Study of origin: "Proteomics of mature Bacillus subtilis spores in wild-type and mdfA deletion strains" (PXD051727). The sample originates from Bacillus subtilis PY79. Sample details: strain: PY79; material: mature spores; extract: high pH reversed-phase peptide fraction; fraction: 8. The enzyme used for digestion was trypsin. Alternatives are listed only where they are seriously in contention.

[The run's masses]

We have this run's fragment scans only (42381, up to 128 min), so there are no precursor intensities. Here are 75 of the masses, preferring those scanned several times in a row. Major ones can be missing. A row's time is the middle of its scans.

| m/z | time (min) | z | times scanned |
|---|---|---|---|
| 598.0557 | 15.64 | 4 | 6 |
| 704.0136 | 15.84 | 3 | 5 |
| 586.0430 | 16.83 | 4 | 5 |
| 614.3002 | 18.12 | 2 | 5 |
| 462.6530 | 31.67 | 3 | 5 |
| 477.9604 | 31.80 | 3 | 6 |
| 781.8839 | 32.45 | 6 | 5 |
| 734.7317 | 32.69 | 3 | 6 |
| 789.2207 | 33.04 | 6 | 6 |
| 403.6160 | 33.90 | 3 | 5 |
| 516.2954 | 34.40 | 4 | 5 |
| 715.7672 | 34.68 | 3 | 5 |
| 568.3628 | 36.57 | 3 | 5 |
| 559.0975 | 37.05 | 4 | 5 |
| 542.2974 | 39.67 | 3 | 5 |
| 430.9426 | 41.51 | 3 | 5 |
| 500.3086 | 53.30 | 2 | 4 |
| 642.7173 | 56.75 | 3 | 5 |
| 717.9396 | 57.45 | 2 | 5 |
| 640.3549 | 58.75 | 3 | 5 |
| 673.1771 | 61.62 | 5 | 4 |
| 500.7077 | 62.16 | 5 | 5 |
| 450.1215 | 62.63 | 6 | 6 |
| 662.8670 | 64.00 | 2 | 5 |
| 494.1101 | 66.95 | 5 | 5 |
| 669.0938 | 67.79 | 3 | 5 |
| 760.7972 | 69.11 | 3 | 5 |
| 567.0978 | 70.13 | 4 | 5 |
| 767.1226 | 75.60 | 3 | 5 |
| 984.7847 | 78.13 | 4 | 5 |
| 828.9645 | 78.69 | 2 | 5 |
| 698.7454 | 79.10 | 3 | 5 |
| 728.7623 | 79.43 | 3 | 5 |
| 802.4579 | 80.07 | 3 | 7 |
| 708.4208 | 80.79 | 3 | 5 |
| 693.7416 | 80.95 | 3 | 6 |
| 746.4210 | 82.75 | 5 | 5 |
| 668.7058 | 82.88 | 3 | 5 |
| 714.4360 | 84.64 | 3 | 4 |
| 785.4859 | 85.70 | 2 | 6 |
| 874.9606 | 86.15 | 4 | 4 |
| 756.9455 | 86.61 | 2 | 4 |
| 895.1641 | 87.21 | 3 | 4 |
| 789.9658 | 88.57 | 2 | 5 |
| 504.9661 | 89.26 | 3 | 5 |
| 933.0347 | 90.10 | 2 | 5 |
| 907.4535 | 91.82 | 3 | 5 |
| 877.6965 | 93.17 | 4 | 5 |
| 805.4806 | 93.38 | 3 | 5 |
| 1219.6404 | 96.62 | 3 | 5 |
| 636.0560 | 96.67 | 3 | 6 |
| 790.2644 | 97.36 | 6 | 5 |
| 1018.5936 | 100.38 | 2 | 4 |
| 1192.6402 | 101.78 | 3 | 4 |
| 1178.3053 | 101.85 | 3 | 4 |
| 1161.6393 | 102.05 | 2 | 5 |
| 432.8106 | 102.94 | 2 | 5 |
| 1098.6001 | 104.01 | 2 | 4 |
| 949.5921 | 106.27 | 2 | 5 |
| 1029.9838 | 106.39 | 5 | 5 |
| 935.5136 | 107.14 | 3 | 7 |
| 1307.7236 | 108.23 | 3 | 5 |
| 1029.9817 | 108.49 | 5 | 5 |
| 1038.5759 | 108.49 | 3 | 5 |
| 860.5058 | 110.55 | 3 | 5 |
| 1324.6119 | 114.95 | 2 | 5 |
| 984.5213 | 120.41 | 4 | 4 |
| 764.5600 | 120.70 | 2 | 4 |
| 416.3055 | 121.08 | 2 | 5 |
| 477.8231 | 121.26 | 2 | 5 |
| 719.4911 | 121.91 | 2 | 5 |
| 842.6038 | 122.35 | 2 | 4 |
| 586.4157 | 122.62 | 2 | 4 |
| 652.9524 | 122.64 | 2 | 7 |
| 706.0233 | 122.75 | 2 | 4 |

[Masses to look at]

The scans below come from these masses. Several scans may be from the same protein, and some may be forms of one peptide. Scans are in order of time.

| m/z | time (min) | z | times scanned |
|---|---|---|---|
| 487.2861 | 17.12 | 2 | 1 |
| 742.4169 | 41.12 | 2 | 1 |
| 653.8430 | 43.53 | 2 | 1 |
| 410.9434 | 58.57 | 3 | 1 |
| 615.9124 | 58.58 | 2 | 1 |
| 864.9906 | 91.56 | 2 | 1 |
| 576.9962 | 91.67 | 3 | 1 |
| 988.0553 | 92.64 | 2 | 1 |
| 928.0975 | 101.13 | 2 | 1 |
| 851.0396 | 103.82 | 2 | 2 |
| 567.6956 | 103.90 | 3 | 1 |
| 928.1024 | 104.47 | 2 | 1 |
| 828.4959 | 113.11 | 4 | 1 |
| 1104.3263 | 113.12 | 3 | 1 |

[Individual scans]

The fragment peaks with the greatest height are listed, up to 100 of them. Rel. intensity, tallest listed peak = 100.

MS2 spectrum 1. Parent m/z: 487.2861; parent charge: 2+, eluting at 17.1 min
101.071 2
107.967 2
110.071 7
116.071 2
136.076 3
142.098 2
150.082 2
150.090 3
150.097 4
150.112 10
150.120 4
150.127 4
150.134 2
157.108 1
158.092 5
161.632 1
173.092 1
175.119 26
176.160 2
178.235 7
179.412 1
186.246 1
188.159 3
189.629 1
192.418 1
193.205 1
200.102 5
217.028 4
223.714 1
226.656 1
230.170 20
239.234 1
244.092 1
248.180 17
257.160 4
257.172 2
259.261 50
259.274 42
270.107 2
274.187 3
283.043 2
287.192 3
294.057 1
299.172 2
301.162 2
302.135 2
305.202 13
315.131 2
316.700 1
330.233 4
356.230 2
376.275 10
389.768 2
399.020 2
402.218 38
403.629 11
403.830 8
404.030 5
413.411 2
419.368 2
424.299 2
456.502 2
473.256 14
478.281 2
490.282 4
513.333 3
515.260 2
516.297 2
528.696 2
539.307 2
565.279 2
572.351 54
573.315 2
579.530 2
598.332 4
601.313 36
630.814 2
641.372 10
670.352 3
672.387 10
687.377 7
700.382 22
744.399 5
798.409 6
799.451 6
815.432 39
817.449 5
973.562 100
Likeliest peptide: [TMT6plex]-GN[Deamidated]AQVVR
Reliability: 0.99
Marked peaks: 101.071 -> imm Q | 157.108 -> y1-18 | 158.092 -> y1-17 | 175.119 -> y1 | 230.170 -> whole tag | 257.160 -> y2-17 | 274.187 -> y2 | 287.192 -> b1 | 299.172 -> int. AQV | 315.131 -> int. N[Deamidated]AQ | 356.230 -> y3-17 | 402.218 -> b2 | 473.256 -> b3 | 478.281 -> p-18^2+ | 572.351 -> y5 | 573.315 -> a4 | 601.313 -> b4 | 670.352 -> y6-17 | 672.387 -> a5 | 687.377 -> y6 | 700.382 -> b5 | 799.451 -> b6 | 973.562 -> p

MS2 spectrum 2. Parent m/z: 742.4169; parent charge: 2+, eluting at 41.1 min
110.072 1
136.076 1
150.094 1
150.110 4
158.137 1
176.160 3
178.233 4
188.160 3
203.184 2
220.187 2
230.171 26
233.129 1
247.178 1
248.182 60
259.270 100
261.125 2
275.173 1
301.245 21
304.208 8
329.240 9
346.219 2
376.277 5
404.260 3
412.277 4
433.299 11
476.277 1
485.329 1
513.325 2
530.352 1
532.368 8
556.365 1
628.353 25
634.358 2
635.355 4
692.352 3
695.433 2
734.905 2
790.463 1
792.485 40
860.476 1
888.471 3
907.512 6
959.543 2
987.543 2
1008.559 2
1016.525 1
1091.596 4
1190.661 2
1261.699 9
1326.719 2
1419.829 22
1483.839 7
Likeliest peptide: [TMT6plex]-VM[Oxidation]TDPYVGK[TMT6plex]
Reliability: 0.99
Marked peaks: 136.076 -> imm Y | 230.171 -> whole tag | 301.245 -> a1 | 329.240 -> b1 | 376.277 -> y1 | 412.277 -> b2-64 | 433.299 -> y2 | 476.277 -> b2 | 513.325 -> b3-64 | 532.368 -> y3 | 628.353 -> b4-64 | 692.352 -> b4 | 695.433 -> y4 | 792.485 -> y5 | 888.471 -> b6-64 | 907.512 -> y6 | 987.543 -> b7-64 | 1008.559 -> y7 | 1091.596 -> y8-64 | 1483.839 -> p

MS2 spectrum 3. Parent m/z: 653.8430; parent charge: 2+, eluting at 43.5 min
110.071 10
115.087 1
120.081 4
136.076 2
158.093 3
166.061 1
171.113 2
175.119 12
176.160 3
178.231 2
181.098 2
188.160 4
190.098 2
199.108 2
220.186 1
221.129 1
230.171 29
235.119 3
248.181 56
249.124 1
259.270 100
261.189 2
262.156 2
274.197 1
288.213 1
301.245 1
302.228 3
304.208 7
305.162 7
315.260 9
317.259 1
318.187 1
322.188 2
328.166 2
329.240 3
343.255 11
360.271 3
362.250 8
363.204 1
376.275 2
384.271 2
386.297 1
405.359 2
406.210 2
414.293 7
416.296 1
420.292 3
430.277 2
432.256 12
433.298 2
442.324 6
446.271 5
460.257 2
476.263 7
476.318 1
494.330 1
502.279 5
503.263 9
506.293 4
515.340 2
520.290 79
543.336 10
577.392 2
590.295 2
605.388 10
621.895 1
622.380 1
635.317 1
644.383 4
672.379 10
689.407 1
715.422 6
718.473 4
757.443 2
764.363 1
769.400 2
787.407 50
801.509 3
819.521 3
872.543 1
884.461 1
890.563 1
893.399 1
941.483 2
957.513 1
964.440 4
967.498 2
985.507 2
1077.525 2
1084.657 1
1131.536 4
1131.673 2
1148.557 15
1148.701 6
Likeliest peptide: [TMT6plex]-LAEEDPTFR
Reliability: 0.99
Marked peaks: 120.081 -> imm F | 158.093 -> y1-17 | 175.119 -> y1 | 230.171 -> whole tag | 305.162 -> y2-17 | 315.260 -> a1 | 322.188 -> y2 | 343.255 -> b1 | 386.297 -> a2 | 406.210 -> y3-17 | 414.293 -> b2 | 502.279 -> y4-18 | 503.263 -> y4-17 | 515.340 -> a3 | 520.290 -> y4 | 543.336 -> b3 | 635.317 -> y5 | 644.383 -> a4 | 672.379 -> b4 | 764.363 -> y6 | 769.400 -> b5-18 | 787.407 -> b5 | 884.461 -> b6 | 893.399 -> y7 | 957.513 -> a7 | 964.440 -> y8 | 967.498 -> b7-18 | 985.507 -> b7

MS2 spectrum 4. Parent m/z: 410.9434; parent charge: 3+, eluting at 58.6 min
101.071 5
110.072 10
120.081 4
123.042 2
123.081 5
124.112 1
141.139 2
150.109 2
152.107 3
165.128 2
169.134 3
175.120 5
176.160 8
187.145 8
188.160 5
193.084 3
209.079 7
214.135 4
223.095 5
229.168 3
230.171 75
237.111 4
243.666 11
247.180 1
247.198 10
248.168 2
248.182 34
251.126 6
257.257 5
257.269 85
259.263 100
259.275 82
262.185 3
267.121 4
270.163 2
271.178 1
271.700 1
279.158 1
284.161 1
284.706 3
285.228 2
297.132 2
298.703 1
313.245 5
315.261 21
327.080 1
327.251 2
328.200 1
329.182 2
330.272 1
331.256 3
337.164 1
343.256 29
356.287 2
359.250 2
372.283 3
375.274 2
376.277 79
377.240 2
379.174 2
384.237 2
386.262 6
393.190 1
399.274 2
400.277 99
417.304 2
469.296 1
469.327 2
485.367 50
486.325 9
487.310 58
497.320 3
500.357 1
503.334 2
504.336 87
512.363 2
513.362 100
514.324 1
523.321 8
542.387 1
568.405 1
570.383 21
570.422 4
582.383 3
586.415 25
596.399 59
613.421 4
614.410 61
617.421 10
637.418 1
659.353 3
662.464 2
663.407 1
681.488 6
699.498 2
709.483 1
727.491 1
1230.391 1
Likeliest peptide: [TMT6plex]-IGLTIQK[TMT6plex]
Reliability: 0.98
Marked peaks: 101.071 -> imm Q | 230.171 -> whole tag | 315.261 -> a1 | 343.256 -> b1 | 359.250 -> y1-17 | 372.283 -> a2 | 376.277 -> y1 | 400.277 -> b2 | 485.367 -> a3 | 486.325 -> y2-18 | 487.310 -> y2-17 | 504.336 -> y2 | 513.362 -> b3 | 586.415 -> a4 | 596.399 -> b4-18 | 614.410 -> b4 | 617.421 -> y3 | 699.498 -> a5 | 709.483 -> b5-18 | 727.491 -> b5

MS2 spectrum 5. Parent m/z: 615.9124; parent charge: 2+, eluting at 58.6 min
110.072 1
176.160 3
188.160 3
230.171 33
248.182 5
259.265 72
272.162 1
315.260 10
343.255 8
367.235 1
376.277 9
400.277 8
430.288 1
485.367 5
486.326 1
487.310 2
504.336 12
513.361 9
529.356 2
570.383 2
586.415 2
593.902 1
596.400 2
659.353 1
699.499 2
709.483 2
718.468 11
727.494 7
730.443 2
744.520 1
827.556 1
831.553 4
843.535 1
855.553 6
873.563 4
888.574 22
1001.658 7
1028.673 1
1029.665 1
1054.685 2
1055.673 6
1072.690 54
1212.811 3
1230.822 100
Same neutral mass as scan 4, at another charge and at about the same time. Recurring here: scan 4's b1, b2, b3, b5, y1 and y2.
Likeliest peptide: [TMT6plex]-IGLTIQK[TMT6plex]
Reliability: 0.98
Marked peaks: 230.171 -> whole tag | 272.162 -> int. GLT | 315.260 -> a1 | 343.255 -> b1 | 376.277 -> y1 | 400.277 -> b2 | 485.367 -> a3 | 486.326 -> y2-18 | 487.310 -> y2-17 | 504.336 -> y2 | 513.361 -> b3 | 596.400 -> b4-18 | 699.499 -> a5 | 709.483 -> b5-18 | 718.468 -> y4 | 727.494 -> b5 | 827.556 -> a6 | 831.553 -> y5 | 855.553 -> b6 | 888.574 -> y6 | 1230.822 -> p

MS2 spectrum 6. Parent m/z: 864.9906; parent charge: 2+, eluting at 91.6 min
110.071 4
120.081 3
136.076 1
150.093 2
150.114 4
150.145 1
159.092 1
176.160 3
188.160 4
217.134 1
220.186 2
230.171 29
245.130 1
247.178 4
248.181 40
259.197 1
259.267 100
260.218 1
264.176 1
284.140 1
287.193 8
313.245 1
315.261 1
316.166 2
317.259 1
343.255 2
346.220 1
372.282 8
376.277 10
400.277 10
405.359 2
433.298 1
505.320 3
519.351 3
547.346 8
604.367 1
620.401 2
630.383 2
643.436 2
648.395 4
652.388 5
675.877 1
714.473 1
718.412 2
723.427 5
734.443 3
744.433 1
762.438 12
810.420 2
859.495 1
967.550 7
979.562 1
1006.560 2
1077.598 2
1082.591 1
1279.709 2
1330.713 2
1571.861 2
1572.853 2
Likeliest peptide: [TMT6plex]-GIFTNPFAFEK[TMT6plex]
Reliability: 0.99
Marked peaks: 120.081 -> imm F | 230.171 -> whole tag | 259.197 -> a1 | 287.193 -> b1 | 316.166 -> int. PFA | 372.282 -> a2 | 376.277 -> y1 | 400.277 -> b2 | 505.320 -> y2 | 519.351 -> a3 | 547.346 -> b3 | 620.401 -> a4 | 630.383 -> b4-18 | 648.395 -> b4 | 652.388 -> y3 | 723.427 -> y4 | 734.443 -> a5 | 744.433 -> b5-18 | 762.438 -> b5 | 859.495 -> b6 | 967.550 -> y6 | 1006.560 -> b7 | 1077.598 -> b8

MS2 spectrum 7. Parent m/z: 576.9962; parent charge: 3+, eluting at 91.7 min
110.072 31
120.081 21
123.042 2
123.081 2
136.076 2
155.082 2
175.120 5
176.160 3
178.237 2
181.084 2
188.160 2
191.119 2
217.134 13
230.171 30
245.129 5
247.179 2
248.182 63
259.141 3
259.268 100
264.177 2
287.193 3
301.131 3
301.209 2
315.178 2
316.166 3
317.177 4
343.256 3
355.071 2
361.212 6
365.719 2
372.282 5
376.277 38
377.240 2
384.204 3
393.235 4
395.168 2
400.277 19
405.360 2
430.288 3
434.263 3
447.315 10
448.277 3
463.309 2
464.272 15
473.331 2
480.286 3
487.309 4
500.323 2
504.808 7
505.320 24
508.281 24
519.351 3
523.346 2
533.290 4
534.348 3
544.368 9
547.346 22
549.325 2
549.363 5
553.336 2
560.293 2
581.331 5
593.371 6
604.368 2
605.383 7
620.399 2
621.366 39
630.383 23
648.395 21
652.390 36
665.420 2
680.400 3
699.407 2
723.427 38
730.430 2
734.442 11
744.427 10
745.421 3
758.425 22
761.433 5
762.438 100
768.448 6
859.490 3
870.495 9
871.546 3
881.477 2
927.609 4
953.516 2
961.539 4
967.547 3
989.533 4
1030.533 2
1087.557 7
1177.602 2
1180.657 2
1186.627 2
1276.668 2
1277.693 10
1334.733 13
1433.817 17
The same neutral mass as scan 6, in a different charge state and at about the same time. Shared peaks include scan 6's b4, b5, b6, y1, y2, y3, y4 and y6.
Likeliest peptide: [TMT6plex]-GIFTNPFAFEK[TMT6plex]
Reliability: 0.99
Marked peaks: 120.081 -> imm F | 230.171 -> whole tag | 287.193 -> b1 | 316.166 -> int. PFA | 372.282 -> a2 | 376.277 -> y1 | 400.277 -> b2 | 487.309 -> y2-18 | 505.320 -> y2 | 519.351 -> a3 | 547.346 -> b3 | 620.399 -> a4 | 630.383 -> b4-18 | 648.395 -> b4 | 652.390 -> y3 | 723.427 -> y4 | 734.442 -> a5 | 744.427 -> b5-18 | 762.438 -> b5 | 859.490 -> b6 | 870.495 -> y5 | 967.547 -> y6 | 989.533 -> b7-17

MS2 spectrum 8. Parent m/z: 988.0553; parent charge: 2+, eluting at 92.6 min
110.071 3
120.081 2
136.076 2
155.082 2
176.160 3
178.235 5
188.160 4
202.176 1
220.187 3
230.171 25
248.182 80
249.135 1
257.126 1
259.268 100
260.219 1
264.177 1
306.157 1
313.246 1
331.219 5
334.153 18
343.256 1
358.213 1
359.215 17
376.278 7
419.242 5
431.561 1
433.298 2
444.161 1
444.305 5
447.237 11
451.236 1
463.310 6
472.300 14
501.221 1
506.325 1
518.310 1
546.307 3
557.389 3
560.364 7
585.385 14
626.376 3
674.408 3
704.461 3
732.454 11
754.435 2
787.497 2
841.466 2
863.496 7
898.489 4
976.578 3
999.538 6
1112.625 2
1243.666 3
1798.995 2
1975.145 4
Likeliest peptide: [TMT6plex]-EIIFMITGSGAYSK[TMT6plex]
Reliability: 0.99
Marked peaks: 120.081 -> imm F | 136.076 -> imm Y | 230.171 -> whole tag | 331.219 -> a1 | 359.215 -> b1 | 376.278 -> y1 | 444.305 -> a2 | 463.310 -> y2 | 472.300 -> b2 | 557.389 -> a3 | 585.385 -> b3 | 626.376 -> y3 | 704.461 -> a4 | 732.454 -> b4 | 754.435 -> y5 | 841.466 -> y6 | 863.496 -> b5 | 898.489 -> y7 | 976.578 -> b6 | 999.538 -> y8 | 1112.625 -> y9 | 1243.666 -> y10

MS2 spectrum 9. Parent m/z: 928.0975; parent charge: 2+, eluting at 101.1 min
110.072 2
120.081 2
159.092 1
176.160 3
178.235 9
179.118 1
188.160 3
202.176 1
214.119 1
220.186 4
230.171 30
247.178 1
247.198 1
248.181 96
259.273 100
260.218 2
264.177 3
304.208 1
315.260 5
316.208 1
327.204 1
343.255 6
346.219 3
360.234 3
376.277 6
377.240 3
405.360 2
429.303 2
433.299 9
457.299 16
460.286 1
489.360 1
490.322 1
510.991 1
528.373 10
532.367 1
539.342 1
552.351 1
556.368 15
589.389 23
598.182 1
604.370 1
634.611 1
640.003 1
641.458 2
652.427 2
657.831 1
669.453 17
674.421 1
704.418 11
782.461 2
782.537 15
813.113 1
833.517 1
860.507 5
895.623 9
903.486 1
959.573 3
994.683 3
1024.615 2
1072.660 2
Likeliest peptide: [TMT6plex]-LNVILLVGVN[Deamidated]GVGK[TMT6plex] with an M+1 precursor
Reliability: 0.90
Marked peaks: 214.119 -> int. GVG | 230.171 -> whole tag | 315.260 -> a1 | 327.204 -> int. NVI | 343.255 -> b1 | 376.277 -> y1 | 429.303 -> a2 | 433.299 -> y2 | 457.299 -> b2 | 528.373 -> a3 | 532.367 -> y3 | 539.342 -> b3-17 | 556.368 -> b3 | 589.389 -> y4 | 641.458 -> a4 | 652.427 -> b4-17 | 669.453 -> b4 | 704.418 -> y5 | 782.537 -> b5 | 860.507 -> y7 | 895.623 -> b6 | 959.573 -> y8 | 994.683 -> b7 | 1072.660 -> y9

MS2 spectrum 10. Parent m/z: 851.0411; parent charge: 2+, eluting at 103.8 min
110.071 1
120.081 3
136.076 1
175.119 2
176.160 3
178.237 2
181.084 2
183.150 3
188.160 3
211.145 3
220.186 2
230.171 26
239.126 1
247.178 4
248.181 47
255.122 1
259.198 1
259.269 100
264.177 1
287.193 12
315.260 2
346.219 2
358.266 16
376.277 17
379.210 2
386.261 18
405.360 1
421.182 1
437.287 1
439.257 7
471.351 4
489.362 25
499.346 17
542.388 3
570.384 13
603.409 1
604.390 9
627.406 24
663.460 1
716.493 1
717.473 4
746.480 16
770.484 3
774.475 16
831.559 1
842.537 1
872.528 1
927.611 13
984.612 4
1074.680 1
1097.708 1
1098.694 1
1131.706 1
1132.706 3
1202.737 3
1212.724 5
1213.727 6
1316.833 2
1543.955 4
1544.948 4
Likeliest peptide: [TMT6plex]-GVLAGFPLIDIK[TMT6plex]
Reliability: 0.99
Marked peaks: 120.081 -> imm F | 183.150 -> int. PL-28 | 211.145 -> int. PL | 230.171 -> whole tag | 259.198 -> a1 | 287.193 -> b1 | 358.266 -> a2 | 376.277 -> y1 | 386.261 -> b2 | 439.257 -> int. PLID | 471.351 -> a3 | 489.362 -> y2 | 499.346 -> b3 | 542.388 -> a4 | 570.384 -> b4 | 604.390 -> y3 | 627.406 -> b5 | 717.473 -> y4 | 746.480 -> a6 | 774.475 -> b6 | 842.537 -> p-17^2+ | 927.611 -> y6 | 984.612 -> b8 | 1074.680 -> y7 | 1131.706 -> y8 | 1202.737 -> y9 | 1212.724 -> b10 | 1213.727 -> b10 13C

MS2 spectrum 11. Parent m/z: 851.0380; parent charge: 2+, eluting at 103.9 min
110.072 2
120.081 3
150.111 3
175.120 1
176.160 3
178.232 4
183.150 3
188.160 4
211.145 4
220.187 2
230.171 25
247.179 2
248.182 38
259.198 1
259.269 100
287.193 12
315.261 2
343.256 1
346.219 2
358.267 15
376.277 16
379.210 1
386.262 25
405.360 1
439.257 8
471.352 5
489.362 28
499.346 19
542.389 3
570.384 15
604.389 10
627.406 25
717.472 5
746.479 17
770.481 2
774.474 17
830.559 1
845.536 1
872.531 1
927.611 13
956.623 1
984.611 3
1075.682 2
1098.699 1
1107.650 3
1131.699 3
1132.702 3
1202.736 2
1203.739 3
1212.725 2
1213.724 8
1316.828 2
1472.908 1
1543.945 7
Same precursor as scan 10 and at about the same time. The peaks in common include that scan's b10, y1, y2, y3, y4, y6, y8 and y9.
Likeliest peptide: [TMT6plex]-GVLAGFPLIDIK[TMT6plex]
Reliability: 0.99
Marked peaks: 120.081 -> imm F | 183.150 -> int. PL-28 | 211.145 -> int. PL | 230.171 -> whole tag | 259.198 -> a1 | 287.193 -> b1 | 358.267 -> a2 | 376.277 -> y1 | 386.262 -> b2 | 439.257 -> int. PLID | 471.352 -> a3 | 489.362 -> y2 | 499.346 -> b3 | 542.389 -> a4 | 570.384 -> b4 | 604.389 -> y3 | 627.406 -> b5 | 717.472 -> y4 | 746.479 -> a6 | 774.474 -> b6 | 830.559 -> y5 | 927.611 -> y6 | 956.623 -> a8 | 984.611 -> b8 | 1131.699 -> y8 | 1132.702 -> y8 13C | 1202.736 -> y9 | 1203.739 -> y9 13C | 1212.725 -> b10

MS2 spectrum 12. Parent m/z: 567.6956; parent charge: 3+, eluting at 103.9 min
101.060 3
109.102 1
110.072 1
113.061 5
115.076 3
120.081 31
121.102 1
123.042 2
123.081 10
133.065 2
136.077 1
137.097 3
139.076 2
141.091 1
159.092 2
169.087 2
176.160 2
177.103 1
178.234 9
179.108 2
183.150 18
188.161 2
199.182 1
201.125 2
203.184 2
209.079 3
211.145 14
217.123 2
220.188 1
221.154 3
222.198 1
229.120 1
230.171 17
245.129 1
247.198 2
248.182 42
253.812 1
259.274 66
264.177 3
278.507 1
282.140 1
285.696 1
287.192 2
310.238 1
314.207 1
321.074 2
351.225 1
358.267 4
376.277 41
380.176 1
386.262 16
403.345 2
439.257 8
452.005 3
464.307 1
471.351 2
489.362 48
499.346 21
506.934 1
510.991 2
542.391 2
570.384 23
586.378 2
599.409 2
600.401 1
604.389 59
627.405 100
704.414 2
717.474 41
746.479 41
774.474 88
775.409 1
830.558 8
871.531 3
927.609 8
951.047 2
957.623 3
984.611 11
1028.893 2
Same neutral mass as scan 10, in a different charge state and at about the same time. The peaks in common include that scan's b5, b6, b8, y1, y2, y3, y4 and y6.
Likeliest peptide: [TMT6plex]-GVLAGFPLIDIK[TMT6plex]
Reliability: 0.99
Marked peaks: 120.081 -> imm F | 183.150 -> int. PL-28 | 201.125 -> int. ID-28 | 211.145 -> int. PL | 229.120 -> int. ID | 230.171 -> whole tag | 245.129 -> int. FP | 287.192 -> b1 | 358.267 -> a2 | 376.277 -> y1 | 386.262 -> b2 | 439.257 -> int. PLID | 464.307 -> y6^2+ | 471.351 -> a3 | 489.362 -> y2 | 499.346 -> b3 | 542.391 -> a4 | 570.384 -> b4 | 586.378 -> y3-18 | 599.409 -> a5 | 604.389 -> y3 | 627.405 -> b5 | 717.474 -> y4 | 746.479 -> a6 | 774.474 -> b6 | 830.558 -> y5 | 871.531 -> b7 | 927.609 -> y6 | 984.611 -> b8

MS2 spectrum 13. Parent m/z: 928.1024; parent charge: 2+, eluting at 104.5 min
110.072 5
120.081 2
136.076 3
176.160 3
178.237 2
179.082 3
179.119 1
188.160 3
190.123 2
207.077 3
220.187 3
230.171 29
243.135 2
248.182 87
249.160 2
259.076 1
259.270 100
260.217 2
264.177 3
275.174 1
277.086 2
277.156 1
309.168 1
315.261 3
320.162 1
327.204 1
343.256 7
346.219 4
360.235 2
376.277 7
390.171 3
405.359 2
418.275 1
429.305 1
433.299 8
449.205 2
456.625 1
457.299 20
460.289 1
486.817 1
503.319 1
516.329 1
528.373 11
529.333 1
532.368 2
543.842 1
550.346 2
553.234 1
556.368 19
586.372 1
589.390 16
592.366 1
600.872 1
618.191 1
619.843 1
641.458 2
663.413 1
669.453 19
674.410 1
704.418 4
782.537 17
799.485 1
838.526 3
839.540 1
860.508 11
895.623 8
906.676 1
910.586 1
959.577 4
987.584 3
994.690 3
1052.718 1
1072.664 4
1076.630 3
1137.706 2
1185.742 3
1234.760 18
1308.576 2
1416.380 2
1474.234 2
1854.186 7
Likeliest peptide: [TMT6plex]-LNVILLVGVN[Deamidated]GVGK[TMT6plex] with an M+1 precursor
Reliability: 0.90
Marked peaks: 230.171 -> whole tag | 315.261 -> a1 | 327.204 -> int. NVI | 343.256 -> b1 | 376.277 -> y1 | 429.305 -> a2 | 433.299 -> y2 | 457.299 -> b2 | 528.373 -> a3 | 532.368 -> y3 | 556.368 -> b3 | 589.390 -> y4 | 641.458 -> a4 | 669.453 -> b4 | 704.418 -> y5 | 782.537 -> b5 | 860.508 -> y7 | 895.623 -> b6 | 959.577 -> y8 | 994.690 -> b7 | 1072.664 -> y9 | 1185.742 -> y10 | 1854.186 -> p

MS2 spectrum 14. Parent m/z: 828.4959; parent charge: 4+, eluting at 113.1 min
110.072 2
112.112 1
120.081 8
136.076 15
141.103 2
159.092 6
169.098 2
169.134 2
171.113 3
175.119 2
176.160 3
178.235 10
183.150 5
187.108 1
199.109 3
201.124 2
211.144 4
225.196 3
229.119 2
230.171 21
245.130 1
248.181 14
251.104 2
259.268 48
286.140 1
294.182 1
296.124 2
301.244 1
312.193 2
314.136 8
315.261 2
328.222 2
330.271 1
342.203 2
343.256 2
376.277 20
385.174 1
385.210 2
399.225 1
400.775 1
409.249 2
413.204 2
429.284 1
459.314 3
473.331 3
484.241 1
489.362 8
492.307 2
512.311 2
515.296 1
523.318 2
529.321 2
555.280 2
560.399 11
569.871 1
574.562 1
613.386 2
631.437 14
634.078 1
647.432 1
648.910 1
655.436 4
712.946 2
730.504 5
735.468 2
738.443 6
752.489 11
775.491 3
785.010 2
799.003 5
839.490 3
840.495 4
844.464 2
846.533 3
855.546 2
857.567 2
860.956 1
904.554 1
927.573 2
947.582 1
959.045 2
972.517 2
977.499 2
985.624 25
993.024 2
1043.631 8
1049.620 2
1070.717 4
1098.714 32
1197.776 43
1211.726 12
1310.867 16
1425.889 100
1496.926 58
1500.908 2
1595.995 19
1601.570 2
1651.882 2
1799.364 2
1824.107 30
Likeliest peptide: [TMT6plex]-NK[TMT6plex]GVQLVLDAVLDYLPAPTDVAAIK[TMT6plex]
Reliability: 0.99
Marked peaks: 136.076 -> imm Y | 141.103 -> int. PA-28 | 169.098 -> int. PA | 171.113 -> int. AV | 183.150 -> int. LP-28 | 199.109 -> int. PT | 201.124 -> int. LD-28 | 211.144 -> int. LP | 229.119 -> int. LD | 230.171 -> whole tag | 286.140 -> int. DAV | 296.124 -> int. PTD-18 | 314.136 -> int. PTD | 376.277 -> y1 | 385.174 -> int. APTD | 399.225 -> int. VLDA | 413.204 -> int. PTDV | 429.284 -> b4^2+ | 484.241 -> int. PTDVA | 489.362 -> y2 | 555.280 -> int. PTDVAA | 560.399 -> y3 | 631.437 -> y4 | 730.504 -> y5 | 846.533 -> b12-17^2+ | 857.567 -> b4 | 985.624 -> b5 | 1043.631 -> y8 | 1070.717 -> a6 | 1098.714 -> b6 | 1197.776 -> b7 | 1211.726 -> y10 | 1310.867 -> b8 | 1425.889 -> b9 | 1496.926 -> b10 | 1595.995 -> b11 | 1824.107 -> b13

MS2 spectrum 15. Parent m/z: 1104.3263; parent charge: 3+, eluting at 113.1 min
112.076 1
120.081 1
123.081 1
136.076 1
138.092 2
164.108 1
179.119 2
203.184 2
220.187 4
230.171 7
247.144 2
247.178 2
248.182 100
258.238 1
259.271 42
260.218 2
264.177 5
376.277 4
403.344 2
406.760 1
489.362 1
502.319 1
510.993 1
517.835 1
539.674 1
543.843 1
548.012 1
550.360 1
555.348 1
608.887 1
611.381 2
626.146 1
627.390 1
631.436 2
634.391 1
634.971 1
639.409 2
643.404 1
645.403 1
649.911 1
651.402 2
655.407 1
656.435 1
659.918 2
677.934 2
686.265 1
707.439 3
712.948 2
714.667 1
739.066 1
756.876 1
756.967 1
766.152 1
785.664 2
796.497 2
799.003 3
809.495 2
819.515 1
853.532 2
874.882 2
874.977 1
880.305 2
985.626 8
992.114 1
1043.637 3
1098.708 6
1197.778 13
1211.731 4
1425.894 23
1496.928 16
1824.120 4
The same neutral mass as scan 14, at another charge and at about the same time. Recurring here: that scan's b9, b10, b13, y1, y2, y4, y8 and y10.
Likeliest peptide: [TMT6plex]-NK[TMT6plex]GVQLVLDAVLDYLPAPTDVAAIK[TMT6plex]
Reliability: 0.90
Marked peaks: 136.076 -> imm Y | 230.171 -> whole tag | 376.277 -> y1 | 489.362 -> y2 | 631.436 -> y4 | 985.626 -> b5 | 1043.637 -> y8 | 1098.708 -> b6 | 1197.778 -> b7 | 1211.731 -> y10 | 1425.894 -> b9 | 1496.928 -> b10 | 1824.120 -> b13

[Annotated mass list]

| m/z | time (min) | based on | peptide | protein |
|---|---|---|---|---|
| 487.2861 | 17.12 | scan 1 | [TMT6plex]-GN[Deamidated]AQVVR | fusA |
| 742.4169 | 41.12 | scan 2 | [TMT6plex]-VM[Oxidation]TDPYVGK[TMT6plex] | fusA |
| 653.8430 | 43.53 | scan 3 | [TMT6plex]-LAEEDPTFR | fusA |
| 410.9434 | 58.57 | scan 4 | [TMT6plex]-IGLTIQK[TMT6plex] | prfA |
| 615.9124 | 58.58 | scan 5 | [TMT6plex]-IGLTIQK[TMT6plex] | prfA |
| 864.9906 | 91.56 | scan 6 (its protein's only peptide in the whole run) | [TMT6plex]-GIFTNPFAFEK[TMT6plex] | dus2 (rests on one peptide) |
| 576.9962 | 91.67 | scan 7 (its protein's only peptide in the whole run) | [TMT6plex]-GIFTNPFAFEK[TMT6plex] | dus2 (rests on one peptide) |
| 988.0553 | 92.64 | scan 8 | [TMT6plex]-EIIFMITGSGAYSK[TMT6plex] | prfA |
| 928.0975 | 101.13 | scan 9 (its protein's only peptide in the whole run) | [TMT6plex]-LNVILLVGVN[Deamidated]GVGK[TMT6plex] with an M+1 precursor | ftsY (rests on one peptide) |
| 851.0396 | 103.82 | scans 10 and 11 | [TMT6plex]-GVLAGFPLIDIK[TMT6plex] | fusA |
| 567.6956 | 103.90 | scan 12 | [TMT6plex]-GVLAGFPLIDIK[TMT6plex] | fusA |
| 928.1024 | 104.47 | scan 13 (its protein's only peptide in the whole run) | [TMT6plex]-LNVILLVGVN[Deamidated]GVGK[TMT6plex] with an M+1 precursor | ftsY (rests on one peptide) |
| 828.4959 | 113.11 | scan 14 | [TMT6plex]-NK[TMT6plex]GVQLVLDAVLDYLPAPTDVAAIK[TMT6plex] | fusA |
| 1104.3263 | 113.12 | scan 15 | [TMT6plex]-NK[TMT6plex]GVQLVLDAVLDYLPAPTDVAAIK[TMT6plex] | fusA |

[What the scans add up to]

- Scans 1, 2, 3, 10, 11, 12, 14 and 15: 5 peptides of Elongation factor G (fusA, P80868). These scans cover residues 264-288, 315-323, 429-437, 551-562 and 636-642 of its 692 residues.
- Scans 4, 5 and 8: 2 peptides of Peptide chain release factor 1 (prfA, P45872). These scans cover residues 160-173 and 320-326 of its 356 residues.